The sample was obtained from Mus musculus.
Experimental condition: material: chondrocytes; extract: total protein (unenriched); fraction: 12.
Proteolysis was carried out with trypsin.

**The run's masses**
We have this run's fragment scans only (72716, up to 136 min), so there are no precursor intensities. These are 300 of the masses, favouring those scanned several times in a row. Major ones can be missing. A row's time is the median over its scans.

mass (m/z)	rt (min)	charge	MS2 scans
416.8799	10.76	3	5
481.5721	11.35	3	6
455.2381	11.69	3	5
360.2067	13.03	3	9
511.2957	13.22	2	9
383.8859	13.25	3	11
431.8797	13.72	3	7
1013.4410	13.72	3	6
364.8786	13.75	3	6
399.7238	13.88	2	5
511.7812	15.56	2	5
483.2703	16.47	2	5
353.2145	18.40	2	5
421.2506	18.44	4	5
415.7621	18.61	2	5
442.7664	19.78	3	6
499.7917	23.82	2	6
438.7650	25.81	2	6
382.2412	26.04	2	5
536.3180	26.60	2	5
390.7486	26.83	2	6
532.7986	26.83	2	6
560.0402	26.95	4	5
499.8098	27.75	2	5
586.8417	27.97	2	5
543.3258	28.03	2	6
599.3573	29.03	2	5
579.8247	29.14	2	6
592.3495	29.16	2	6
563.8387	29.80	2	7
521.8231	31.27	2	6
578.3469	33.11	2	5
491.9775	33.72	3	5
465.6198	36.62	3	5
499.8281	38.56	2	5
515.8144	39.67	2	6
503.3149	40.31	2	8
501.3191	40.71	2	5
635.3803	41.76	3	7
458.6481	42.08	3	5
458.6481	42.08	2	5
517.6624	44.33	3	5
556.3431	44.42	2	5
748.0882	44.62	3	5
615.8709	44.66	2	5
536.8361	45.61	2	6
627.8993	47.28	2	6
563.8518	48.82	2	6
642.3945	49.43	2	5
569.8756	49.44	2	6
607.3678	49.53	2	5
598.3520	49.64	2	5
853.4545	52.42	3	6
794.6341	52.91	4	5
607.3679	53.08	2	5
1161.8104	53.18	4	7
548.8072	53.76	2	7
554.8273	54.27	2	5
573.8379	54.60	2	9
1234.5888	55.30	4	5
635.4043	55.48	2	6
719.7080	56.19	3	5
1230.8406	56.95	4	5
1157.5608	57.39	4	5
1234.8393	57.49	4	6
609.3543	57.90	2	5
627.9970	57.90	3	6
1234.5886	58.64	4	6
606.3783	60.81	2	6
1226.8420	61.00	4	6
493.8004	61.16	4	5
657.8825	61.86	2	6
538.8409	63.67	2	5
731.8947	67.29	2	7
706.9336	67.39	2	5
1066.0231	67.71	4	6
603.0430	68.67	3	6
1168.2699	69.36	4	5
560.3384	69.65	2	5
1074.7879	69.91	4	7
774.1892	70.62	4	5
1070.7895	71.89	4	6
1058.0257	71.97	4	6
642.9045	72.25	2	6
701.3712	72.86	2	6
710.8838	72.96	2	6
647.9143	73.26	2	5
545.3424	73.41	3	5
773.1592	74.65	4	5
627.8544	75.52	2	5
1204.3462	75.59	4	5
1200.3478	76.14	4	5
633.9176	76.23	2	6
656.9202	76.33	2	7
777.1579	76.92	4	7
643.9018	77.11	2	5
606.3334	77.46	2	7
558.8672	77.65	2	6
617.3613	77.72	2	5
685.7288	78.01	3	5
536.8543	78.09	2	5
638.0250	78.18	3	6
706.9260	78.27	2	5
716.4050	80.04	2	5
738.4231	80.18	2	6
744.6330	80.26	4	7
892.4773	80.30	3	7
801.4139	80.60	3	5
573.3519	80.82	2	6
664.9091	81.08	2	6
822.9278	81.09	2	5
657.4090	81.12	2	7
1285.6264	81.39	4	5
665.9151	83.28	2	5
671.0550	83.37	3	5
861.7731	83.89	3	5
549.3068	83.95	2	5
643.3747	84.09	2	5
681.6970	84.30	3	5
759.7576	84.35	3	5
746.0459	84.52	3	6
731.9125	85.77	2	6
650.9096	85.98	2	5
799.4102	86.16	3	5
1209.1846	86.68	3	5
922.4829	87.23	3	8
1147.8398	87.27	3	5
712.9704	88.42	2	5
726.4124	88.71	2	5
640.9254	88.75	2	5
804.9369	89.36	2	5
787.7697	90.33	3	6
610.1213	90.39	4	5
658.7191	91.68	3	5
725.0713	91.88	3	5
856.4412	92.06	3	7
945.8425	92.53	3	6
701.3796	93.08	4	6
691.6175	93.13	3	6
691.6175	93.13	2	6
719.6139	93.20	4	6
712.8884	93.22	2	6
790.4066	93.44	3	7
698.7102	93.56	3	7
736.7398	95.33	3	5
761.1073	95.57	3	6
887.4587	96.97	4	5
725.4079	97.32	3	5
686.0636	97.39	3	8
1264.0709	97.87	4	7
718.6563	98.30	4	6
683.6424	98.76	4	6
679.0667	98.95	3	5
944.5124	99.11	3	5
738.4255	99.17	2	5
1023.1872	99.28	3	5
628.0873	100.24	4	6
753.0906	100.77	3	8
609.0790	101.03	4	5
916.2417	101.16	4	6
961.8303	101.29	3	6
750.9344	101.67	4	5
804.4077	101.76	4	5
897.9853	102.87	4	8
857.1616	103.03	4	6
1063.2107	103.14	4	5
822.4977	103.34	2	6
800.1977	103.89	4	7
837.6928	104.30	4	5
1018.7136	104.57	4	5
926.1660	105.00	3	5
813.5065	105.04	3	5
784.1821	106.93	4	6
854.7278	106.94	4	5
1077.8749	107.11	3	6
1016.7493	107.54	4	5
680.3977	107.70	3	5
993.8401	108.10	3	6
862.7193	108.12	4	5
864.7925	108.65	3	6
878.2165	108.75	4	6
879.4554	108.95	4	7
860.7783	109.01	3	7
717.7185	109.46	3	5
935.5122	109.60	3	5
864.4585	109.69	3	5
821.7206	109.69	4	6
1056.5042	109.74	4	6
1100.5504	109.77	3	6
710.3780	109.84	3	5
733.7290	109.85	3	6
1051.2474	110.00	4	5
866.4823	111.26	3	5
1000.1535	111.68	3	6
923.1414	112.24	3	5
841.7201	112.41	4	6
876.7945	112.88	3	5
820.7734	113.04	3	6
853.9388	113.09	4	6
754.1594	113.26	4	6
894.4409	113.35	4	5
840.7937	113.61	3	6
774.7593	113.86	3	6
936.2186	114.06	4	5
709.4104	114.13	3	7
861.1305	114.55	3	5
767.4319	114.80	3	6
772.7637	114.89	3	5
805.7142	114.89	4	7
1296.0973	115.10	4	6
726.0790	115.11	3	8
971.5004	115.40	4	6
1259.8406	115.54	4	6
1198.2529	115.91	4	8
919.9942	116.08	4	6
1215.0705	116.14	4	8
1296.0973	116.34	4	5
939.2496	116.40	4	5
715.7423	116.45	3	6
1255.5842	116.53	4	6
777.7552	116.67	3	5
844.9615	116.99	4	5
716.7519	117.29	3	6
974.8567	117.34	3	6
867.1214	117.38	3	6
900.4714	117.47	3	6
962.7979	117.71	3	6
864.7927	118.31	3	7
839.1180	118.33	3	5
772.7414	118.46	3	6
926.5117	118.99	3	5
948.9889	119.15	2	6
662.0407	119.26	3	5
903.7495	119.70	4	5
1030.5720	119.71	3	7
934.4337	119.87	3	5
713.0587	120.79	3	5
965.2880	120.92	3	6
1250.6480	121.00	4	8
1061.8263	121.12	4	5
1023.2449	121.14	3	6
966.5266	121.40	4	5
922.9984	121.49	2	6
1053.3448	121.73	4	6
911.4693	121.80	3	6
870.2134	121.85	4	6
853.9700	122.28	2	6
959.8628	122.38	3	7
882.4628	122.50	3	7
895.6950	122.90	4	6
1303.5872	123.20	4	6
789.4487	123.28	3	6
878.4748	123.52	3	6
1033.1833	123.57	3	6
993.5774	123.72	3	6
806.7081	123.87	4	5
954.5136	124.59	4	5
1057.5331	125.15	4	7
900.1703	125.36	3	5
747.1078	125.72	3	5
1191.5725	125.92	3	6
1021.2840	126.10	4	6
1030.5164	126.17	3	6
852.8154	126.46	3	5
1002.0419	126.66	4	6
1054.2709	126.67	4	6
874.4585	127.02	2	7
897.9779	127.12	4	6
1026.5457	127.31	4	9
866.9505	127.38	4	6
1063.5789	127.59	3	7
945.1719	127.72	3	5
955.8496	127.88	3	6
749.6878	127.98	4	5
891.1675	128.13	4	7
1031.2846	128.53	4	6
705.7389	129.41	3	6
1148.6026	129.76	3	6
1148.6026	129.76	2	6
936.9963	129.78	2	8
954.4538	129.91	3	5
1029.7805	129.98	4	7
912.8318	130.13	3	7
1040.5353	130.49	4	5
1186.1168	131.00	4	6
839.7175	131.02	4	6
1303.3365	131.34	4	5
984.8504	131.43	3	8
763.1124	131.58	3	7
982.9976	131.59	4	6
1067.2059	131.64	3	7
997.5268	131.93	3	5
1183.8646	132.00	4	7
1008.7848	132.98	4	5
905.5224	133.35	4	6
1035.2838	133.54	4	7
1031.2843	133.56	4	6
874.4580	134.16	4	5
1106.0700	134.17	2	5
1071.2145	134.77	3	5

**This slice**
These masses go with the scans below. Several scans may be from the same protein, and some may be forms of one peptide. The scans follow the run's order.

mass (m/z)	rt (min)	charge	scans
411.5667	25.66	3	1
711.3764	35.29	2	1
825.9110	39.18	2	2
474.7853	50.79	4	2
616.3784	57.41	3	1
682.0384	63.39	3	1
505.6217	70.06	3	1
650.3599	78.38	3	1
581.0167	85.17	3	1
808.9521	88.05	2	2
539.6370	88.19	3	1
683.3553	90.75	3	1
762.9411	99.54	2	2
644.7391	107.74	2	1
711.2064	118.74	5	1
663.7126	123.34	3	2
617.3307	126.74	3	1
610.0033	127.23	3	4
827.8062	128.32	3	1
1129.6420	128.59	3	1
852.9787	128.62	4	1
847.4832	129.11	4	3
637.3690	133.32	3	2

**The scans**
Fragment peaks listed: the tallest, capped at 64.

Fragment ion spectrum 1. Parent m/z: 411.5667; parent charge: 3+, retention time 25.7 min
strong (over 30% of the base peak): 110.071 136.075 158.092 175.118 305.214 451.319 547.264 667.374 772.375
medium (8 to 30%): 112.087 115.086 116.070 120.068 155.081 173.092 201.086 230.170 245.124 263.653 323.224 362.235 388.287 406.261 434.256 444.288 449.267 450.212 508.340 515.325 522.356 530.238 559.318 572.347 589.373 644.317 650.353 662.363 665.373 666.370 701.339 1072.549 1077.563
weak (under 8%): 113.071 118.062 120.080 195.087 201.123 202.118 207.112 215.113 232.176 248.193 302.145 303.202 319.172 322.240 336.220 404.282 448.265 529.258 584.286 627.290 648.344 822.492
Peaks accounted for: 175.118 y(1), 319.172 y(3), 450.212 y(4), 547.264 y(5), 644.317 y(6), 701.339 y(7), 772.375 y(8), 589.373 b(3), 158.092 y(1)-NH3, 245.124 y(2)-NH3, 302.145 y(3)-NH3, 529.258 y(5)-H2O, 530.238 y(5)-NH3, 627.290 y(6)-NH3, 515.325 b(2)-NH3, 572.347 b(3)-NH3, 112.087 immonium R-NH3, 305.214 intact tag
Best candidate: [TMTpro]-RAGPPMGSR, probability 0.99
From: Eukaryotic translation initiation factor 4H (Eif4h, Q9WUK2)

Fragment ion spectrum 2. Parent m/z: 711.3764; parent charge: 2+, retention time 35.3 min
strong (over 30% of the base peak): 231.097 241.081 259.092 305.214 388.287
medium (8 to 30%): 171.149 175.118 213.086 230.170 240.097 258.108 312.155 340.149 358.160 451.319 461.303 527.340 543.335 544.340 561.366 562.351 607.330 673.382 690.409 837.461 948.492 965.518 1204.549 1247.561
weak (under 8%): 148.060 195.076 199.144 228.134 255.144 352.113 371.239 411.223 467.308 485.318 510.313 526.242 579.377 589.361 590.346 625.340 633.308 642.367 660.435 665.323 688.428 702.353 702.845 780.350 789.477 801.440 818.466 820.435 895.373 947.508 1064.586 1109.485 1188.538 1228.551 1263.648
Peaks accounted for: 148.060 y(1), 837.461 y(4), 965.518 y(5), 1064.586 y(6), 259.092 b(2), 358.160 b(3), 258.108 y(2)-H2O, 820.435 y(4)-NH3, 947.508 y(5)-H2O, 948.492 y(5)-NH3, 241.081 b(2)-H2O, 340.149 b(3)-H2O, 231.097 a(2), 171.149 internal-VV-CO, 199.144 internal-VV, 228.134 internal-VQ, 544.340 internal-K[TMTpro]E-H2O, 561.366 internal-QK[TMTpro], 562.351 internal-K[TMTpro]E, 660.435 internal-VQK[TMTpro], 690.409 internal-QK[TMTpro]E, 789.477 internal-VQK[TMTpro]E, 818.466 internal-QK[TMTpro]EQ, 305.214 intact tag
Best candidate: EEVVQK[TMTpro]EQE, probability 0.98
From: Eukaryotic translation initiation factor 4H (Eif4h, Q9WUK2)

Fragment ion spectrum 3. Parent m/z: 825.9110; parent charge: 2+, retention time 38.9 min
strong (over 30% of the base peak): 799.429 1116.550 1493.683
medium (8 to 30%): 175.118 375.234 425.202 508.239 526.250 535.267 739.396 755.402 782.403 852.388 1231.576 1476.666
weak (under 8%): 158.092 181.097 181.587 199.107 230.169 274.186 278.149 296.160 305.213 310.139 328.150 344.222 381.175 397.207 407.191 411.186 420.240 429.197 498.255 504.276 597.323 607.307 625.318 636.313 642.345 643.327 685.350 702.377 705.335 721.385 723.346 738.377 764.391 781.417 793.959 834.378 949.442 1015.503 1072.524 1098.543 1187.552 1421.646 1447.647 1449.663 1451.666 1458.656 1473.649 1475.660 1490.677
Peaks accounted for: 175.118 y(1), 274.186 y(2), 375.234 y(3), 504.276 y(4), 702.377 y(6), 799.429 y(7), 1015.503 y(9), 1116.550 y(10), 1231.576 y(11), 420.240 b(1), 535.267 b(2), 636.313 b(3), 723.346 b(4), 852.388 b(5), 949.442 b(6), 158.092 y(1)-NH3, 685.350 y(6)-NH3, 781.417 y(7)-H2O, 782.403 y(7)-NH3, 1098.543 y(10)-H2O, 705.335 b(4)-H2O, 834.378 b(5)-H2O, 181.097 internal-PT-H2O, 199.107 internal-PT, 278.149 internal-PPT-H2O, 296.160 internal-PPT, 310.139 internal-PTE-H2O, 328.150 internal-PTE, 411.186 internal-SEPP, 425.202 internal-EPPT, 429.197 internal-PTET, 526.250 internal-PPTET, 625.318 internal-PPTETV, 305.213 intact tag
Best candidate: [TMTpro]-DDTSEPPTETVR, probability 0.99
From: Alpha-2-macroglobulin (A2M, Q7SIH1, Bos taurus), a common contaminant

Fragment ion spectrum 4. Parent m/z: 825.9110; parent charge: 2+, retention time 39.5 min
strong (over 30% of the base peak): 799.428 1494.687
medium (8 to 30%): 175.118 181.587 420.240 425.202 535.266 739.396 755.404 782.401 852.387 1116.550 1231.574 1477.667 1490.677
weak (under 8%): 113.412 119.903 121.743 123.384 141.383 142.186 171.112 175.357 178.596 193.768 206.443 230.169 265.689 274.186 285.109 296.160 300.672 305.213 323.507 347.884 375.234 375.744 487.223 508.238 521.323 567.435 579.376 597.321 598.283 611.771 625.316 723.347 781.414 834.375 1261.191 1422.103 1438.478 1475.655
Same precursor as scan 3. Shared peaks include that scan's b(4), b(5), y(1), y(2), y(3), y(7), y(10) and y(11).
Peaks accounted for: 175.118 y(1), 274.186 y(2), 375.234 y(3), 799.428 y(7), 1116.550 y(10), 1231.574 y(11), 420.240 b(1), 535.266 b(2), 723.347 b(4), 852.387 b(5), 781.414 y(7)-H2O, 782.401 y(7)-NH3, 834.375 b(5)-H2O, 296.160 internal-PPT, 425.202 internal-EPPT, 625.316 internal-PPTETV, 305.213 intact tag
Best candidate: [TMTpro]-DDTSEPPTETVR, probability 0.99
From: Alpha-2-macroglobulin (A2M, Q7SIH1, Bos taurus), a common contaminant

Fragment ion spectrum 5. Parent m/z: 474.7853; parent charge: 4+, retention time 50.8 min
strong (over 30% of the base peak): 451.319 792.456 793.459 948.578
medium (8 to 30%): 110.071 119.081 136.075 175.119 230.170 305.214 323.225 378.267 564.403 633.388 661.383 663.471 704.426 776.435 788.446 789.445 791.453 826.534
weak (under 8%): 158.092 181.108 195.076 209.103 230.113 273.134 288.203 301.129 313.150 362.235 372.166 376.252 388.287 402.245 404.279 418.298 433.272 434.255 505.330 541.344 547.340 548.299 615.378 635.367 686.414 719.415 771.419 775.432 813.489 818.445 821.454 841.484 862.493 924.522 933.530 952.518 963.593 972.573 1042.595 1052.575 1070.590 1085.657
Peaks accounted for: 451.319 y(1), 564.403 y(2), 663.471 y(3), 826.534 y(4), 963.593 y(5), 635.367 b(3), 862.493 b(5), 933.530 b(6), 1070.590 b(7), 1052.575 b(7)-H2O, 378.267 a(1), 1042.595 a(7), 372.166 internal-AHY, 110.071 immonium H, 136.075 immonium Y, 305.214 intact tag
Best candidate: [TMTpro]-TQTVQAHYVLK[TMTpro], probability 0.99
From: Alpha-2-macroglobulin (A2M, Q7SIH1, Bos taurus), a common contaminant

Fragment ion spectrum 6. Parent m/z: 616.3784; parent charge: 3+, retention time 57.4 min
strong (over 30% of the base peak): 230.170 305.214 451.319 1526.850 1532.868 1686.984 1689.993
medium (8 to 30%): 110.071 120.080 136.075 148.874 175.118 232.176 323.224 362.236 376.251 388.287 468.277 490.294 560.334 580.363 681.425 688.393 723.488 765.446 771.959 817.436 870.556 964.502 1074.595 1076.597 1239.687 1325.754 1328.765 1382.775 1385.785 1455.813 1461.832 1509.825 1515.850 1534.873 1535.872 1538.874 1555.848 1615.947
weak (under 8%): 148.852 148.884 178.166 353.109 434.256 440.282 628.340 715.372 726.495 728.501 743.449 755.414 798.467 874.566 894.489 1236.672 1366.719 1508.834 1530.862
Peaks accounted for: 451.319 y(1), 580.363 y(4) 2+, 743.449 y(7) 2+, 362.236 b(1), 560.334 b(3), 688.393 b(4), 817.436 b(5), 964.502 b(6), 120.080 immonium F, 305.214 intact tag
Best candidate: [TMTpro]-GPTQEFK[TMTpro]K[TMTpro], probability 0.99
From: Alpha-2-macroglobulin (A2M, Q7SIH1, Bos taurus), a common contaminant

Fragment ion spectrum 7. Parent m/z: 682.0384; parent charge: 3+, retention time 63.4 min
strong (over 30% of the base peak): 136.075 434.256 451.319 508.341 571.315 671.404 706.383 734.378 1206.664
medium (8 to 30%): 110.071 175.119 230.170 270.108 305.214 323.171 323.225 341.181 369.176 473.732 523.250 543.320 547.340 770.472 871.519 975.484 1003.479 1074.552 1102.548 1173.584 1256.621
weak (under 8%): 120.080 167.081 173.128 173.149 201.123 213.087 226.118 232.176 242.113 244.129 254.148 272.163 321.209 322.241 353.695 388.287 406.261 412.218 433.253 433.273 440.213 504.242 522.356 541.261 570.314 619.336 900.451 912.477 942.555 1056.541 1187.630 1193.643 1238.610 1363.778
Peaks accounted for: no ion series assigned
Best candidate: no reliable match

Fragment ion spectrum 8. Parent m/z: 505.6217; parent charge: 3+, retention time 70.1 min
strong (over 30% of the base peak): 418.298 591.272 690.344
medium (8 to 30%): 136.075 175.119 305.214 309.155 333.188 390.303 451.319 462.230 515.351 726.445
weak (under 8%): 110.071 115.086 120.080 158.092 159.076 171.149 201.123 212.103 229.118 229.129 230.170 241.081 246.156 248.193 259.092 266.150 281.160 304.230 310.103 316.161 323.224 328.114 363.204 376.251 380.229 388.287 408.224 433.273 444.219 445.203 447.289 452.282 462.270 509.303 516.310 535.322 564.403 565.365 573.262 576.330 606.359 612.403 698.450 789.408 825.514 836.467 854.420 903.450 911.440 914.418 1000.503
Peaks accounted for: 175.119 y(1), 246.156 y(2), 333.188 y(3), 462.230 y(4), 591.272 y(5), 690.344 y(6), 789.408 y(7), 903.450 y(8), 1000.503 y(9), 418.298 b(1), 515.351 b(2), 612.403 b(3), 726.445 b(4), 825.514 b(5), 158.092 y(1)-NH3, 229.129 y(2)-NH3, 316.161 y(3)-NH3, 444.219 y(4)-H2O, 445.203 y(4)-NH3, 573.262 y(5)-H2O, 390.303 a(1), 698.450 a(4), 159.076 internal-SA, 201.123 internal-VE-CO, 212.103 internal-PN, 229.118 internal-VE, 241.081 internal-EE-H2O, 259.092 internal-EE, 309.155 internal-PPN, 408.224 internal-PPNV, 305.214 intact tag
Best candidate: [TMTpro]-LPPNVVEESAR, probability 0.99
From: Alpha-2-macroglobulin (A2M, Q7SIH1, Bos taurus), a common contaminant

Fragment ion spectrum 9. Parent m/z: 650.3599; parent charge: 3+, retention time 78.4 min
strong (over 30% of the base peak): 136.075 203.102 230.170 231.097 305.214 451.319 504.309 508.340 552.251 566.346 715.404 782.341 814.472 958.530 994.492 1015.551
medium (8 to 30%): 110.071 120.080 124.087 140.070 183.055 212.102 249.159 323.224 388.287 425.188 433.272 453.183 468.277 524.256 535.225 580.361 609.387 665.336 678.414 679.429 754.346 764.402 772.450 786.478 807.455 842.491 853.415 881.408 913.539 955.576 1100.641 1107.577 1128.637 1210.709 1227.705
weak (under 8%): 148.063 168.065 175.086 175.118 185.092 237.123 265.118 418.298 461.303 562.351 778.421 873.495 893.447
Peaks accounted for: 451.319 y(1), 566.346 y(2), 679.429 y(3), 842.491 y(4), 955.576 y(5), 231.097 b(2), 782.341 b(7), 881.408 b(8), 994.492 b(9), 1107.577 b(10), 203.102 a(2), 754.346 a(7), 853.415 a(8), 453.183 internal-SNNH, 110.071 immonium H, 136.075 immonium Y, 305.214 intact tag
Best candidate: TEVSNNHVLIYLDK[TMTpro], probability 0.99
From: Alpha-2-macroglobulin (A2M, Q7SIH1, Bos taurus), a common contaminant

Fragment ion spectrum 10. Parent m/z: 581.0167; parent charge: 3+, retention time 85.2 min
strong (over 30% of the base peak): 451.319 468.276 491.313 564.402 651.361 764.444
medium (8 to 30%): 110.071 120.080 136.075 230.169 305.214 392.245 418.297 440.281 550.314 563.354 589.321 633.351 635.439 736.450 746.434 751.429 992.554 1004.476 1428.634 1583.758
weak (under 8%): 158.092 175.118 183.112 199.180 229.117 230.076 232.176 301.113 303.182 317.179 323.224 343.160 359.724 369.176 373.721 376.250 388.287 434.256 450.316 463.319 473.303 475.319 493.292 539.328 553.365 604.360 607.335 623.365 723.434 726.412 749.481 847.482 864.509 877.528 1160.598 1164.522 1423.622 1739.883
Peaks accounted for: 451.319 y(1), 564.402 y(2), 635.439 y(3), 749.481 y(4), 864.509 y(5), 392.245 b(1), 493.292 b(2), 550.314 b(3), 651.361 b(4), 764.444 b(5), 877.528 b(6), 992.554 b(7), 847.482 y(5)-NH3, 633.351 b(4)-H2O, 746.434 b(5)-H2O, 1160.598 b(9)-NH3, 623.365 a(4), 736.450 a(5), 229.117 internal-LN[Deamidated], 230.076 internal-N[Deamidated]N, 301.113 internal-N[Deamidated]NA, 343.160 internal-LN[Deamidated]N, 305.214 intact tag
Best candidate: [TMTpro]-STGTLLN[Deamidated]NAIK[TMTpro], probability 0.99
From: Alpha-2-macroglobulin (A2M, Q7SIH1, Bos taurus), a common contaminant

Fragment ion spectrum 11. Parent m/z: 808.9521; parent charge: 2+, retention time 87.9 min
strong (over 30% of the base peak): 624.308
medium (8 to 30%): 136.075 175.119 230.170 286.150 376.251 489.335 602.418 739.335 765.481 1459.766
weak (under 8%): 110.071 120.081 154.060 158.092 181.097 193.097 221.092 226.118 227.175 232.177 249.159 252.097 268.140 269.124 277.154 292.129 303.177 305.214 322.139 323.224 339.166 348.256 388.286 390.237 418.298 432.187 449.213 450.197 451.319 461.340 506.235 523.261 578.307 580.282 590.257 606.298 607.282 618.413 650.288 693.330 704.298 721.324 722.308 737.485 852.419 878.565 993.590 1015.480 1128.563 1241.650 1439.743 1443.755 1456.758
Peaks accounted for: 175.119 y(1), 303.177 y(2), 523.261 y(4), 624.308 y(5), 739.335 y(6), 852.419 y(7), 1015.480 y(8), 1128.563 y(9), 1241.650 y(10), 376.251 b(1), 489.335 b(2), 602.418 b(3), 765.481 b(4), 878.565 b(5), 993.590 b(6), 158.092 y(1)-NH3, 286.150 y(2)-NH3, 449.213 y(3)-NH3, 506.235 y(4)-NH3, 606.298 y(5)-H2O, 607.282 y(5)-NH3, 721.324 y(6)-H2O, 722.308 y(6)-NH3, 348.256 a(1), 461.340 a(2), 737.485 a(4), 193.097 internal-GY-CO, 221.092 internal-GY, 227.175 internal-IL, 249.159 internal-LY-CO, 277.154 internal-LY, 292.129 internal-YQ, 322.139 internal-TGY, 390.237 internal-ILY, 450.197 internal-TGYQ, 136.075 immonium Y, 305.214 intact tag
Best candidate: [TMTpro]-AILYLN[Deamidated]TGYQR, probability 0.99
From: Alpha-2-macroglobulin (A2M, Q7SIH1, Bos taurus), a common contaminant

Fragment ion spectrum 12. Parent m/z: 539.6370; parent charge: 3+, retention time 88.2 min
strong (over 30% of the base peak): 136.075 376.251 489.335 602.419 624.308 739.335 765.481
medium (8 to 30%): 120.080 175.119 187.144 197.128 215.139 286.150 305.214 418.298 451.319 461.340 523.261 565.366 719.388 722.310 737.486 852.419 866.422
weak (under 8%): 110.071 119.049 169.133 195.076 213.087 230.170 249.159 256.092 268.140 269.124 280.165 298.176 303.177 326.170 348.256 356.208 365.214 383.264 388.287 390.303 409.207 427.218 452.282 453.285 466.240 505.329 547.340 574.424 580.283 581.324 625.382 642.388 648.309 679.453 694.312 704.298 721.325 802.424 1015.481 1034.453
Same neutral mass as scan 11, in a different charge state and at about the same time. Shared peaks include scan 11's b(4), y(1), y(2), y(4), y(5), y(6), y(7) and y(8).
Peaks accounted for: 175.119 y(1), 303.177 y(2), 466.240 y(3), 523.261 y(4), 624.308 y(5), 739.335 y(6), 852.419 y(7), 1015.481 y(8), 376.251 b(1), 489.335 b(2), 602.419 b(3), 765.481 b(4), 286.150 y(2)-NH3, 721.325 y(6)-H2O, 722.310 y(6)-NH3, 348.256 a(1), 461.340 a(2), 574.424 a(3), 737.486 a(4), 136.075 immonium Y, 305.214 intact tag
Best candidate: [TMTpro]-AILYLN[Deamidated]TGYQR, probability 0.99
From: Alpha-2-macroglobulin (A2M, Q7SIH1, Bos taurus), a common contaminant

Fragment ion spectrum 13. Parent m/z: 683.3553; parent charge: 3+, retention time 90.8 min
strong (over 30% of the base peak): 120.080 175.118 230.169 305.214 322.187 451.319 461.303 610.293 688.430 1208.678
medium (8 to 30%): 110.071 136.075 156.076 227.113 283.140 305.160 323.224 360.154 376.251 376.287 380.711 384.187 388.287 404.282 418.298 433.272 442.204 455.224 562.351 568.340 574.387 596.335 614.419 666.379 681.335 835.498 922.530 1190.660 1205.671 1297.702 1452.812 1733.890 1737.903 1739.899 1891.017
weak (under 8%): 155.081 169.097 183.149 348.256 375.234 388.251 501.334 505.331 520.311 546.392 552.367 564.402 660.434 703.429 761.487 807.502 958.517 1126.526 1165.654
Peaks accounted for: 156.076 y(1), 227.113 y(2), 442.204 y(4), 610.293 y(6), 1126.526 y(11), 404.282 b(1), 461.303 b(2), 574.387 b(3), 688.430 b(4), 835.498 b(5), 922.530 b(6), 376.287 a(1), 546.392 a(3), 660.434 a(4), 807.502 a(5), 283.140 internal-PGQ, 384.187 internal-PASQ, 455.224 internal-PASQA, 110.071 immonium H, 120.080 immonium F, 305.214 intact tag
Best candidate: [TMTpro]-VGLNFSPGQSFPASQAH, probability 0.99
From: Alpha-2-macroglobulin (A2M, Q7SIH1, Bos taurus), a common contaminant

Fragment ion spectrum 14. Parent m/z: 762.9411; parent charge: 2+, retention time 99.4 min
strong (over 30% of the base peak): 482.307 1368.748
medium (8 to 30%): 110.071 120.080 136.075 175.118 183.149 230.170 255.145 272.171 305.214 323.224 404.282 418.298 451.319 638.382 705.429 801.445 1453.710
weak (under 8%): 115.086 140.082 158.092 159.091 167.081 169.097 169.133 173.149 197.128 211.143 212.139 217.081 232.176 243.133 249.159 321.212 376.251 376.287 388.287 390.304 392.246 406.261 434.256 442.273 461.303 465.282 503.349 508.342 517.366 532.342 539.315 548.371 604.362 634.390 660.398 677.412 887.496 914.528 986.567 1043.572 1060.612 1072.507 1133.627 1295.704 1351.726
Peaks accounted for: 175.118 y(1), 272.171 y(2), 482.307 y(4), 887.496 y(7), 986.567 y(8), 1133.627 y(9), 392.246 b(1), 539.315 b(2), 638.382 b(3), 801.445 b(4), 914.528 b(5), 1043.572 b(6), 158.092 y(1)-NH3, 255.145 y(2)-NH3, 465.282 y(4)-NH3, 120.080 immonium F, 136.075 immonium Y, 305.214 intact tag
Best candidate: [TMTpro]-SFVYLEPLPR, probability 0.99
From: Alpha-2-macroglobulin (A2M, Q7SIH1, Bos taurus), a common contaminant

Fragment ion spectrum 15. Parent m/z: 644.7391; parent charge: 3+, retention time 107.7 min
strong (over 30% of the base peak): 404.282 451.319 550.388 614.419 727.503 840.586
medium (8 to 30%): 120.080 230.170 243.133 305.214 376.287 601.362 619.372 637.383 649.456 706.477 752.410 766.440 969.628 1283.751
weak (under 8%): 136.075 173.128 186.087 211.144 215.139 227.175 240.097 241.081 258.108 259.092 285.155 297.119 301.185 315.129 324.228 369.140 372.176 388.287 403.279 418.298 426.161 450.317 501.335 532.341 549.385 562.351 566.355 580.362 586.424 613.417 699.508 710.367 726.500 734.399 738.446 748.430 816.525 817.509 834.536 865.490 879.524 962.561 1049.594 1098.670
Peaks accounted for: 451.319 y(1), 550.388 y(2), 649.456 y(3), 706.477 y(4), 834.536 y(5), 404.282 b(1), 501.335 b(2), 614.419 b(3), 727.503 b(4), 840.586 b(5), 969.628 b(6), 1098.670 b(7), 1283.751 b(9), 817.509 y(5)-NH3, 376.287 a(1), 586.424 a(3), 699.508 a(4), 186.087 internal-QG, 211.144 internal-PL, 215.139 internal-LE-CO, 227.175 internal-LL, 240.097 internal-EQ-H2O, 241.081 internal-EE-H2O, 243.133 internal-LE, 258.108 internal-EQ, 259.092 internal-EE, 285.155 internal-QGV, 297.119 internal-EQG-H2O, 315.129 internal-EQG, 324.228 internal-PLL, 372.176 internal-LEE, 566.355 internal-PLLLE, 305.214 intact tag
Best candidate: [TMTpro]-VPLLLEEQGVVK[TMTpro], probability 0.99
From: CTP synthase 2 (Ctps2, P70303)
Looks chimeric with: [TMTpro]-VQSFLTSLDGEK[TMTpro] (3+), giving 532.341 b(2), 580.362 y(2), 619.372 b(3), 637.383 y(3), 752.410 y(4), 766.440 b(4), 865.490 y(5), 879.524 b(5)

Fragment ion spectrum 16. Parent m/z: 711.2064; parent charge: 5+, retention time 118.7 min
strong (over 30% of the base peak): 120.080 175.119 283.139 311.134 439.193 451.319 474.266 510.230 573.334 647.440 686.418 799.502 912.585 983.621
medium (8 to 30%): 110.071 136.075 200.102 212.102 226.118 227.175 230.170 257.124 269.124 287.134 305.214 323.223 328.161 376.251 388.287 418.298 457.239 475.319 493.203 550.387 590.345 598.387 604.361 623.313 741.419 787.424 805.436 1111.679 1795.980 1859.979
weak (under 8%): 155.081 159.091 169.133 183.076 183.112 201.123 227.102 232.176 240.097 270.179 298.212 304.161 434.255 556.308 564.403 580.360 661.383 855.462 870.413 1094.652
Peaks accounted for: 451.319 y(1), 550.387 y(2), 647.440 y(3), 376.251 b(1), 475.319 b(2), 590.345 b(3), 805.436 b(5), 1859.979 b(14), 787.424 b(5)-H2O, 1795.980 b(14)-CH4SO, 136.075 immonium Y, 305.214 intact tag
Best candidate: [TMTpro]-AVDQSVLLM[Oxidation]RPEAELSAATVYNLLPVK[TMTpro], probability 0.90
From: Alpha-2-macroglobulin (A2M, Q7SIH1, Bos taurus), a common contaminant

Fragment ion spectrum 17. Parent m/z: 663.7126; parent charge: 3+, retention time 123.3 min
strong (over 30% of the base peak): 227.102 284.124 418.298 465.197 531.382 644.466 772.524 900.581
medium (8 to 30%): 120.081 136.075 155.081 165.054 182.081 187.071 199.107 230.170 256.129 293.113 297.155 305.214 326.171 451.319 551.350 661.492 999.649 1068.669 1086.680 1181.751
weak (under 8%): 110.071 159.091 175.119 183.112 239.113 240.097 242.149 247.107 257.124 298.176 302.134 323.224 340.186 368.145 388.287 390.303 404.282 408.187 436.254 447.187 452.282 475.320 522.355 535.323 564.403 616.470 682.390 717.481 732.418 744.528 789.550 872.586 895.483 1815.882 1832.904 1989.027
Peaks accounted for: 182.081 y(1), 368.145 y(3), 465.197 y(4), 418.298 b(1), 531.382 b(2), 644.466 b(3), 772.524 b(4), 900.581 b(5), 999.649 b(6), 1086.680 b(7), 293.113 y(2)-H2O, 447.187 y(4)-H2O, 1068.669 b(7)-H2O, 1181.751 b(8)-H2O, 390.303 a(1), 616.470 a(3), 744.528 a(4), 872.586 a(5), 155.081 internal-PG, 187.071 internal-GE, 199.107 internal-PE-CO, 227.102 internal-PE, 242.149 internal-LQ, 257.124 internal-QQ, 284.124 internal-PGE, 298.176 internal-SLP, 326.171 internal-PEV, 340.186 internal-LPE, 136.075 immonium Y, 305.214 intact tag
Best candidate: [TMTpro]-LLLQQVSLPEVPGEY, probability 0.99
From: Alpha-2-macroglobulin (A2M, Q7SIH1, Bos taurus), a common contaminant

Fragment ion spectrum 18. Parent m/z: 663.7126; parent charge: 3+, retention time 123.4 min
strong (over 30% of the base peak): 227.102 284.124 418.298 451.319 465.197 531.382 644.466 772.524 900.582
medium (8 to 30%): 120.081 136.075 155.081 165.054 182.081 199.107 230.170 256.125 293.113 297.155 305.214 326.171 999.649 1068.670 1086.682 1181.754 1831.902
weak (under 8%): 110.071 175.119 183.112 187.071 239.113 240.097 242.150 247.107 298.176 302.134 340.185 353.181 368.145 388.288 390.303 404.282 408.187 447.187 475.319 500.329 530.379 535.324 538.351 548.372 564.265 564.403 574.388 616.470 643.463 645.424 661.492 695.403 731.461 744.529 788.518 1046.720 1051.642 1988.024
Same precursor as scan 17 and at about the same time. Recurring here: that scan's b(3), b(4), b(5), b(6), b(7), y(1), y(3) and y(4).
Peaks accounted for: 182.081 y(1), 368.145 y(3), 465.197 y(4), 564.265 y(5), 418.298 b(1), 531.382 b(2), 644.466 b(3), 772.524 b(4), 900.582 b(5), 999.649 b(6), 1086.682 b(7), 293.113 y(2)-H2O, 447.187 y(4)-H2O, 1068.670 b(7)-H2O, 1181.754 b(8)-H2O, 390.303 a(1), 616.470 a(3), 744.529 a(4), 155.081 internal-PG, 187.071 internal-GE, 199.107 internal-PE-CO, 227.102 internal-PE, 242.150 internal-LQ, 284.124 internal-PGE, 298.176 internal-SLP, 326.171 internal-PEV, 340.185 internal-LPE, 136.075 immonium Y, 305.214 intact tag
Best candidate: [TMTpro]-LLLQQVSLPEVPGEY, probability 0.99
From: Alpha-2-macroglobulin (A2M, Q7SIH1, Bos taurus), a common contaminant

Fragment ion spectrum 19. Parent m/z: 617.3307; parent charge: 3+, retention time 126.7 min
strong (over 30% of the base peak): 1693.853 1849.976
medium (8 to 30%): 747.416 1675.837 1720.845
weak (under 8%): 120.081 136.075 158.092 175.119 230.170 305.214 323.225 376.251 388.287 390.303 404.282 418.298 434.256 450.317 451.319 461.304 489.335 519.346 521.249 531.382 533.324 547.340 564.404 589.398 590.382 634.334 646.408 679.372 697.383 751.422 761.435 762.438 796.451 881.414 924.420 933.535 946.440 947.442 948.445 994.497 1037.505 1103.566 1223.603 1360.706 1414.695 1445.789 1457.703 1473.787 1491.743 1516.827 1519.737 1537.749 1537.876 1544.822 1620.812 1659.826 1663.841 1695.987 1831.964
Peaks accounted for: 175.119 y(1), 521.249 y(5), 634.334 y(6), 747.416 y(7), 376.251 b(1), 697.383 b(4), 796.451 b(5), 1103.566 b(8), 1473.787 b(12), 1544.822 b(13), 158.092 y(1)-NH3, 924.420 y(9)-NH3, 1037.505 y(10)-NH3, 1223.603 y(12)-NH3, 1457.703 y(14)-NH3, 679.372 b(4)-H2O, 1445.789 a(12), 1516.827 a(13), 1849.976 p, 120.081 immonium F, 305.214 intact tag
Best candidate: [TMTpro]-ASFSVLGDILGSAMR with a sodium ion in place of a proton (+21.982 Da); the site is not settled, probability 0.90
From: Alpha-2-macroglobulin (A2M, Q7SIH1, Bos taurus), a common contaminant

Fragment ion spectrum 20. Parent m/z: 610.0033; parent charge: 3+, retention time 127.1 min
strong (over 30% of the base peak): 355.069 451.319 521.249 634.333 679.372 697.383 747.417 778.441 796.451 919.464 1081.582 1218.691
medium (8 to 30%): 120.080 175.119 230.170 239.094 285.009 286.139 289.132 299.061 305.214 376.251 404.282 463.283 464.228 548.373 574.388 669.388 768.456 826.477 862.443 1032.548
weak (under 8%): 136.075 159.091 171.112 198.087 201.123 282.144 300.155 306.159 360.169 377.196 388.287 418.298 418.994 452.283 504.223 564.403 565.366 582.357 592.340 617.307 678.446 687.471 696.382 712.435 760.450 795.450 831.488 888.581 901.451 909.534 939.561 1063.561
Relative to scan 19, this peptide measures about 21.98 Da lighter. Shared peaks include scan 19's b(1), b(4), b(5), y(1), y(5), y(6) and y(7). Moved by the same mass: scan 19's b(8) to 1081.582.
Peaks accounted for: 175.119 y(1), 306.159 y(2), 377.196 y(3), 464.228 y(4), 521.249 y(5), 634.333 y(6), 747.417 y(7), 862.443 y(8), 919.464 y(9), 1032.548 y(10), 376.251 b(1), 463.283 b(2), 697.383 b(4), 796.451 b(5), 909.534 b(6), 1081.582 b(8), 289.132 y(2)-NH3, 360.169 y(3)-NH3, 504.223 y(5)-NH3, 617.307 y(6)-NH3, 901.451 y(9)-H2O, 592.340 b(3)-H2O, 679.372 b(4)-H2O, 778.441 b(5)-H2O, 582.357 a(3), 669.388 a(4), 768.456 a(5), 171.112 internal-LG, 286.139 internal-LGD, 120.080 immonium F, 305.214 intact tag
Best candidate: [TMTpro]-ASFSVLGDILGSAMR, probability 0.99
From: Alpha-2-macroglobulin (A2M, Q7SIH1, Bos taurus), a common contaminant

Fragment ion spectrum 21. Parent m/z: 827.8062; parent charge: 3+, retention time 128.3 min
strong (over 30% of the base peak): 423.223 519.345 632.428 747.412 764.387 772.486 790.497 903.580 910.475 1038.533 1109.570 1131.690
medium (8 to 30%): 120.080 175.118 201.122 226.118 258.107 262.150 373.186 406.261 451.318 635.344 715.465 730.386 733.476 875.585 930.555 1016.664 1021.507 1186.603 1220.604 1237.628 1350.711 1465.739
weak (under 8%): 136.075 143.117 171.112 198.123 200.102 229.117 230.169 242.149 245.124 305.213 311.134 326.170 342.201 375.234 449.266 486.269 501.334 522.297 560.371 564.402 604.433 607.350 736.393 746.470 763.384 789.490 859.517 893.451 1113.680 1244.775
Peaks accounted for: 175.118 y(1), 262.150 y(2), 375.234 y(3), 522.297 y(4), 747.412 y(6), 910.475 y(7), 1038.533 y(8), 1109.570 y(9), 1237.628 y(10), 1350.711 y(11), 1465.739 y(12), 406.261 b(1), 519.345 b(2), 632.428 b(3), 733.476 b(4), 790.497 b(5), 903.580 b(6), 1016.664 b(7), 1131.690 b(8), 1244.775 b(9), 245.124 y(2)-NH3, 730.386 y(6)-NH3, 893.451 y(7)-NH3, 1021.507 y(8)-NH3, 1220.604 y(10)-NH3, 501.334 b(2)-H2O, 715.465 b(4)-H2O, 772.486 b(5)-H2O, 1113.680 b(8)-H2O, 604.433 a(3), 875.585 a(6), 143.117 internal-GL-CO, 171.112 internal-GL, 198.123 internal-PQ-CO, 200.102 internal-QA, 201.122 internal-IS, 226.118 internal-PQ, 229.117 internal-LD, 242.149 internal-LQ, 342.201 internal-LLD, 373.186 internal-PQF, 486.269 internal-PQFI, 120.080 immonium F, 136.075 immonium Y, 305.213 intact tag
Best candidate: [TMTpro]-TLLTGLLDLQAQYPQFISR, probability 0.99
From: 4-aminobutyrate aminotransferase, mitochondrial (Abat, P61922)

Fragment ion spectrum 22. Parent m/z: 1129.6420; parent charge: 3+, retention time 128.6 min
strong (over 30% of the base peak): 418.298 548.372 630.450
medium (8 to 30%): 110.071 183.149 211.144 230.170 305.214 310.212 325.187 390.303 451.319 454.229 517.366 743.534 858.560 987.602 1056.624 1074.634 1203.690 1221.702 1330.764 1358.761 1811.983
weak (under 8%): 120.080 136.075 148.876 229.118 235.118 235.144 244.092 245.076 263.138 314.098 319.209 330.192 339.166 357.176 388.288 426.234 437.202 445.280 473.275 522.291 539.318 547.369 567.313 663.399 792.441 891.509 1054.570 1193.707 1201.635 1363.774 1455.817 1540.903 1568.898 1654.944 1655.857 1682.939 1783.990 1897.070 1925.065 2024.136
Peaks accounted for: 451.319 y(1), 548.372 y(2), 663.399 y(3), 792.441 y(4), 891.509 y(5), 1054.570 y(6), 1363.774 y(9), 418.298 b(1), 517.366 b(2), 630.450 b(3), 743.534 b(4), 858.560 b(5), 987.602 b(6), 1074.634 b(7), 1221.702 b(8), 1358.761 b(9), 1455.817 b(10), 1568.898 b(11), 1682.939 b(12), 1811.983 b(13), 1925.065 b(14), 2024.136 b(15), 1056.624 b(7)-H2O, 1203.690 b(8)-H2O, 390.303 a(1), 1193.707 a(8), 1330.764 a(9), 1540.903 a(11), 1654.944 a(12), 1783.990 a(13), 1897.070 a(14), 183.149 internal-PL-CO, 211.144 internal-PL, 229.118 internal-LD, 235.118 internal-HP, 235.144 internal-VY-CO, 244.092 internal-NE, 245.076 internal-DE, 263.138 internal-VY, 310.212 internal-LVP, 325.187 internal-PLN, 339.166 internal-LNE-H2O, 357.176 internal-LNE, 454.229 internal-PLNE, 473.275 internal-PLVY, 567.313 internal-PLNEL, 110.071 immonium H, 120.080 immonium F, 136.075 immonium Y, 305.214 intact tag
Best candidate: [TMTpro]-IVLLDESFHPLNELVPLVYVEDPK[TMTpro], probability 0.99
From: Alpha-2-macroglobulin (A2M, Q7SIH1, Bos taurus), a common contaminant

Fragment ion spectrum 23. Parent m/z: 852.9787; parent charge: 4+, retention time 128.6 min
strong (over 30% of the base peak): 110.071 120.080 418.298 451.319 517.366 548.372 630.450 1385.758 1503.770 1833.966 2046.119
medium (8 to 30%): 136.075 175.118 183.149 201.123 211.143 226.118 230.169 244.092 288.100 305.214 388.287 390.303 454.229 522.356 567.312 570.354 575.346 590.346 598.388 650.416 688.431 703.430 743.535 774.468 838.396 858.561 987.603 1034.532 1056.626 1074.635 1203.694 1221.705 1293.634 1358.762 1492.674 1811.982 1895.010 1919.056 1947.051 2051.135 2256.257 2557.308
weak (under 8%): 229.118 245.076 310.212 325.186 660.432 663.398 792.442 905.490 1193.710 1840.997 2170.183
Against scan 22, this peptide measures about 21.98 Da heavier. The peaks in common include scan 22's b(6), b(7), b(8), b(9), y(1), y(2), y(3) and y(4). Shifted by that mass: scan 22's b(13) to 1833.966, b(14) to 1947.051, b(15) to 2046.119.
Peaks accounted for: 451.319 y(1), 548.372 y(2), 663.398 y(3), 792.442 y(4), 1840.997 y(13), 2051.135 y(15), 418.298 b(1), 517.366 b(2), 630.450 b(3), 743.535 b(4), 858.561 b(5), 987.603 b(6), 1074.635 b(7), 1221.705 b(8), 1358.762 b(9), 1833.966 b(13), 1947.051 b(14), 2046.119 b(15), 2256.257 b(17), 2170.183 y(16)-H2O, 1056.626 b(7)-H2O, 1203.694 b(8)-H2O, 390.303 a(1), 1193.710 a(8), 1919.056 a(14), 183.149 internal-PL-CO, 201.123 internal-LD-CO, 211.143 internal-PL, 229.118 internal-LD, 245.076 internal-DE, 310.212 internal-LVP, 325.186 internal-PLN, 110.071 immonium H, 120.080 immonium F, 136.075 immonium Y, 305.214 intact tag
Best candidate: [TMTpro]-IVLLDESFHPLNELVPLVYVEDPK[TMTpro] with a sodium ion in place of a proton (+21.982 Da) (unlocalised), probability 0.90
From: Alpha-2-macroglobulin (A2M, Q7SIH1, Bos taurus), a common contaminant

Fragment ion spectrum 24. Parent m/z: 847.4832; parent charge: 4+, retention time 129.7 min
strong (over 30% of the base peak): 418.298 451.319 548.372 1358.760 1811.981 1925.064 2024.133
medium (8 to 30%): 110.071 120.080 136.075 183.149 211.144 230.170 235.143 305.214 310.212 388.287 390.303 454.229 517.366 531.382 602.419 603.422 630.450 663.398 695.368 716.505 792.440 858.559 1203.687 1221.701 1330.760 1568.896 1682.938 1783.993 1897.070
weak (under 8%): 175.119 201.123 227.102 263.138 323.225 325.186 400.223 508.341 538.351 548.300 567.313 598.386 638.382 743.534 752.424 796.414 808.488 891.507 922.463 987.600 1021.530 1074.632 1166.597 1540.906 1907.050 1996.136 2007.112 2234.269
Same neutral mass as scan 22, at another charge. Shared peaks include scan 22's b(13), b(14), b(15), y(1), y(2), y(3), y(4) and y(5).
Peaks accounted for: 451.319 y(1), 548.372 y(2), 663.398 y(3), 792.440 y(4), 891.507 y(5), 418.298 b(1), 517.366 b(2), 630.450 b(3), 743.534 b(4), 858.559 b(5), 987.600 b(6), 1074.632 b(7), 1221.701 b(8), 1358.760 b(9), 1568.896 b(11), 1682.938 b(12), 1811.981 b(13), 1925.064 b(14), 2024.133 b(15), 2234.269 b(17), 1203.687 b(8)-H2O, 1907.050 b(14)-H2O, 2007.112 b(15)-NH3, 390.303 a(1), 1330.760 a(9), 1540.906 a(11), 1783.993 a(13), 1897.070 a(14), 1996.136 a(15), 183.149 internal-PL-CO, 211.144 internal-PL, 235.143 internal-VY-CO, 263.138 internal-VY, 310.212 internal-LVP, 325.186 internal-PLN, 454.229 internal-PLNE, 567.313 internal-PLNEL, 110.071 immonium H, 120.080 immonium F, 136.075 immonium Y, 305.214 intact tag
Best candidate: [TMTpro]-IVLLDESFHPLNELVPLVYVEDPK[TMTpro], probability 0.99
From: Alpha-2-macroglobulin (A2M, Q7SIH1, Bos taurus), a common contaminant

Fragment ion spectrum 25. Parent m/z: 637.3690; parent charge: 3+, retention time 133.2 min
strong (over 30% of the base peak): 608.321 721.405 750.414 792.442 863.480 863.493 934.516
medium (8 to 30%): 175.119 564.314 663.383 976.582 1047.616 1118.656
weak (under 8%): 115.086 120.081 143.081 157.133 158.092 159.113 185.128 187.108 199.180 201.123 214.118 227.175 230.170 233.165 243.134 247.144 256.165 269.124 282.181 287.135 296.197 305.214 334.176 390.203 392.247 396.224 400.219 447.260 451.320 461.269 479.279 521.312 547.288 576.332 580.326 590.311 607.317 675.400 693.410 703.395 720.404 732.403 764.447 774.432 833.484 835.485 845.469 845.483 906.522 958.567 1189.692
Peaks accounted for: 175.119 y(1), 564.314 y(4), 663.383 y(5), 750.414 y(6), 863.493 y(7), 976.582 y(8), 1118.656 y(10), 1189.692 y(11), 392.247 b(1), 479.279 b(2), 608.321 b(3), 721.405 b(4), 792.442 b(5), 863.480 b(6), 934.516 b(7), 158.092 y(1)-NH3, 287.135 y(2)-NH3, 400.219 y(3)-NH3, 547.288 y(4)-NH3, 732.403 y(6)-H2O, 845.483 y(7)-H2O, 958.567 y(8)-H2O, 461.269 b(2)-H2O, 590.311 b(3)-H2O, 703.395 b(4)-H2O, 774.432 b(5)-H2O, 845.469 b(6)-H2O, 580.326 a(3), 693.410 a(4), 764.447 a(5), 835.485 a(6), 906.522 a(7), 115.086 internal-AA-CO, 143.081 internal-AA, 157.133 internal-LA-CO, 159.113 internal-SV-CO, 185.128 internal-LA, 187.108 internal-SV, 199.180 internal-LL-CO, 201.123 internal-LS, 214.118 internal-AAA, 227.175 internal-LL, 243.134 internal-EL, 247.144 internal-VF, 256.165 internal-LAA, 334.176 internal-SVF, 390.203 internal-FLE, 447.260 internal-LSVF, 120.081 immonium F, 305.214 intact tag
Best candidate: [TMTpro]-SSELAAALLSVFLER, probability 0.99
From: Extended synaptotagmin-1 (Esyt1, Q3U7R1)

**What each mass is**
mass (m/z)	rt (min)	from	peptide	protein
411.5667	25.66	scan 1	[TMTpro]-RAGPPMGSR	Eif4h
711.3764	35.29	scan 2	EEVVQK[TMTpro]EQE	Eif4h
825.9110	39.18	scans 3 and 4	[TMTpro]-DDTSEPPTETVR	A2M of Bos taurus, a contaminant
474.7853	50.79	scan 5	[TMTpro]-TQTVQAHYVLK[TMTpro]	A2M of Bos taurus, a contaminant
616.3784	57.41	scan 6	[TMTpro]-GPTQEFK[TMTpro]K[TMTpro]	A2M of Bos taurus, a contaminant
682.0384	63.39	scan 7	no label	-
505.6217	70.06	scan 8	[TMTpro]-LPPNVVEESAR	A2M of Bos taurus, a contaminant
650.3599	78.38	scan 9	TEVSNNHVLIYLDK[TMTpro]	A2M of Bos taurus, a contaminant
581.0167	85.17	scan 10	[TMTpro]-STGTLLN[Deamidated]NAIK[TMTpro]	A2M of Bos taurus, a contaminant
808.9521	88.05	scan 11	[TMTpro]-AILYLN[Deamidated]TGYQR	A2M of Bos taurus, a contaminant
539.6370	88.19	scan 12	[TMTpro]-AILYLN[Deamidated]TGYQR	A2M of Bos taurus, a contaminant
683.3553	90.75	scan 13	[TMTpro]-VGLNFSPGQSFPASQAH	A2M of Bos taurus, a contaminant
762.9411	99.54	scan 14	[TMTpro]-SFVYLEPLPR	A2M of Bos taurus, a contaminant
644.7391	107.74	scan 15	[TMTpro]-VPLLLEEQGVVK[TMTpro]	Ctps2
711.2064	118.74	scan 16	[TMTpro]-AVDQSVLLM[Oxidation]RPEAELSAATVYNLLPVK[TMTpro]	A2M of Bos taurus, a contaminant
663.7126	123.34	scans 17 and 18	[TMTpro]-LLLQQVSLPEVPGEY	A2M of Bos taurus, a contaminant
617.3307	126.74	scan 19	[TMTpro]-ASFSVLGDILGSAMR and a sodium ion in place of a proton (+21.982 Da), position not fixed by the fragments	A2M of Bos taurus, a contaminant
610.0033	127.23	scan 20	[TMTpro]-ASFSVLGDILGSAMR	A2M of Bos taurus, a contaminant
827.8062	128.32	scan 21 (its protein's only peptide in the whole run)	[TMTpro]-TLLTGLLDLQAQYPQFISR	Abat (rests on one peptide)
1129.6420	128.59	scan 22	[TMTpro]-IVLLDESFHPLNELVPLVYVEDPK[TMTpro]	A2M of Bos taurus, a contaminant
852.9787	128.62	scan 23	[TMTpro]-IVLLDESFHPLNELVPLVYVEDPK[TMTpro] and a sodium ion in place of a proton (+21.982 Da), position not fixed by the fragments	A2M of Bos taurus, a contaminant
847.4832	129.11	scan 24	[TMTpro]-IVLLDESFHPLNELVPLVYVEDPK[TMTpro]	A2M of Bos taurus, a contaminant
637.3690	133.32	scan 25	[TMTpro]-SSELAAALLSVFLER	Esyt1

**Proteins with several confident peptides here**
- Scans 1 and 2: 2 peptides of Eukaryotic translation initiation factor 4H (Eif4h, Q9WUK2). These scans cover residues 175-183 and 240-248 of its 248 residues.
- Scans 3, 4, 5, 6, 8, 9, 10, 11, 12, 13, 14, 16, 17, 18, 19, 20, 22, 23 and 24: 13 peptides of Alpha-2-macroglobulin (A2M, Q7SIH1, Bos taurus), a common contaminant. These scans cover residues 109-116, 148-171, 457-466, 473-483, 568-584, 599-625, 723-734, 972-997, 1041-1051, 1119-1129, 1335-1349 and 1444-1457 of its 1510 residues.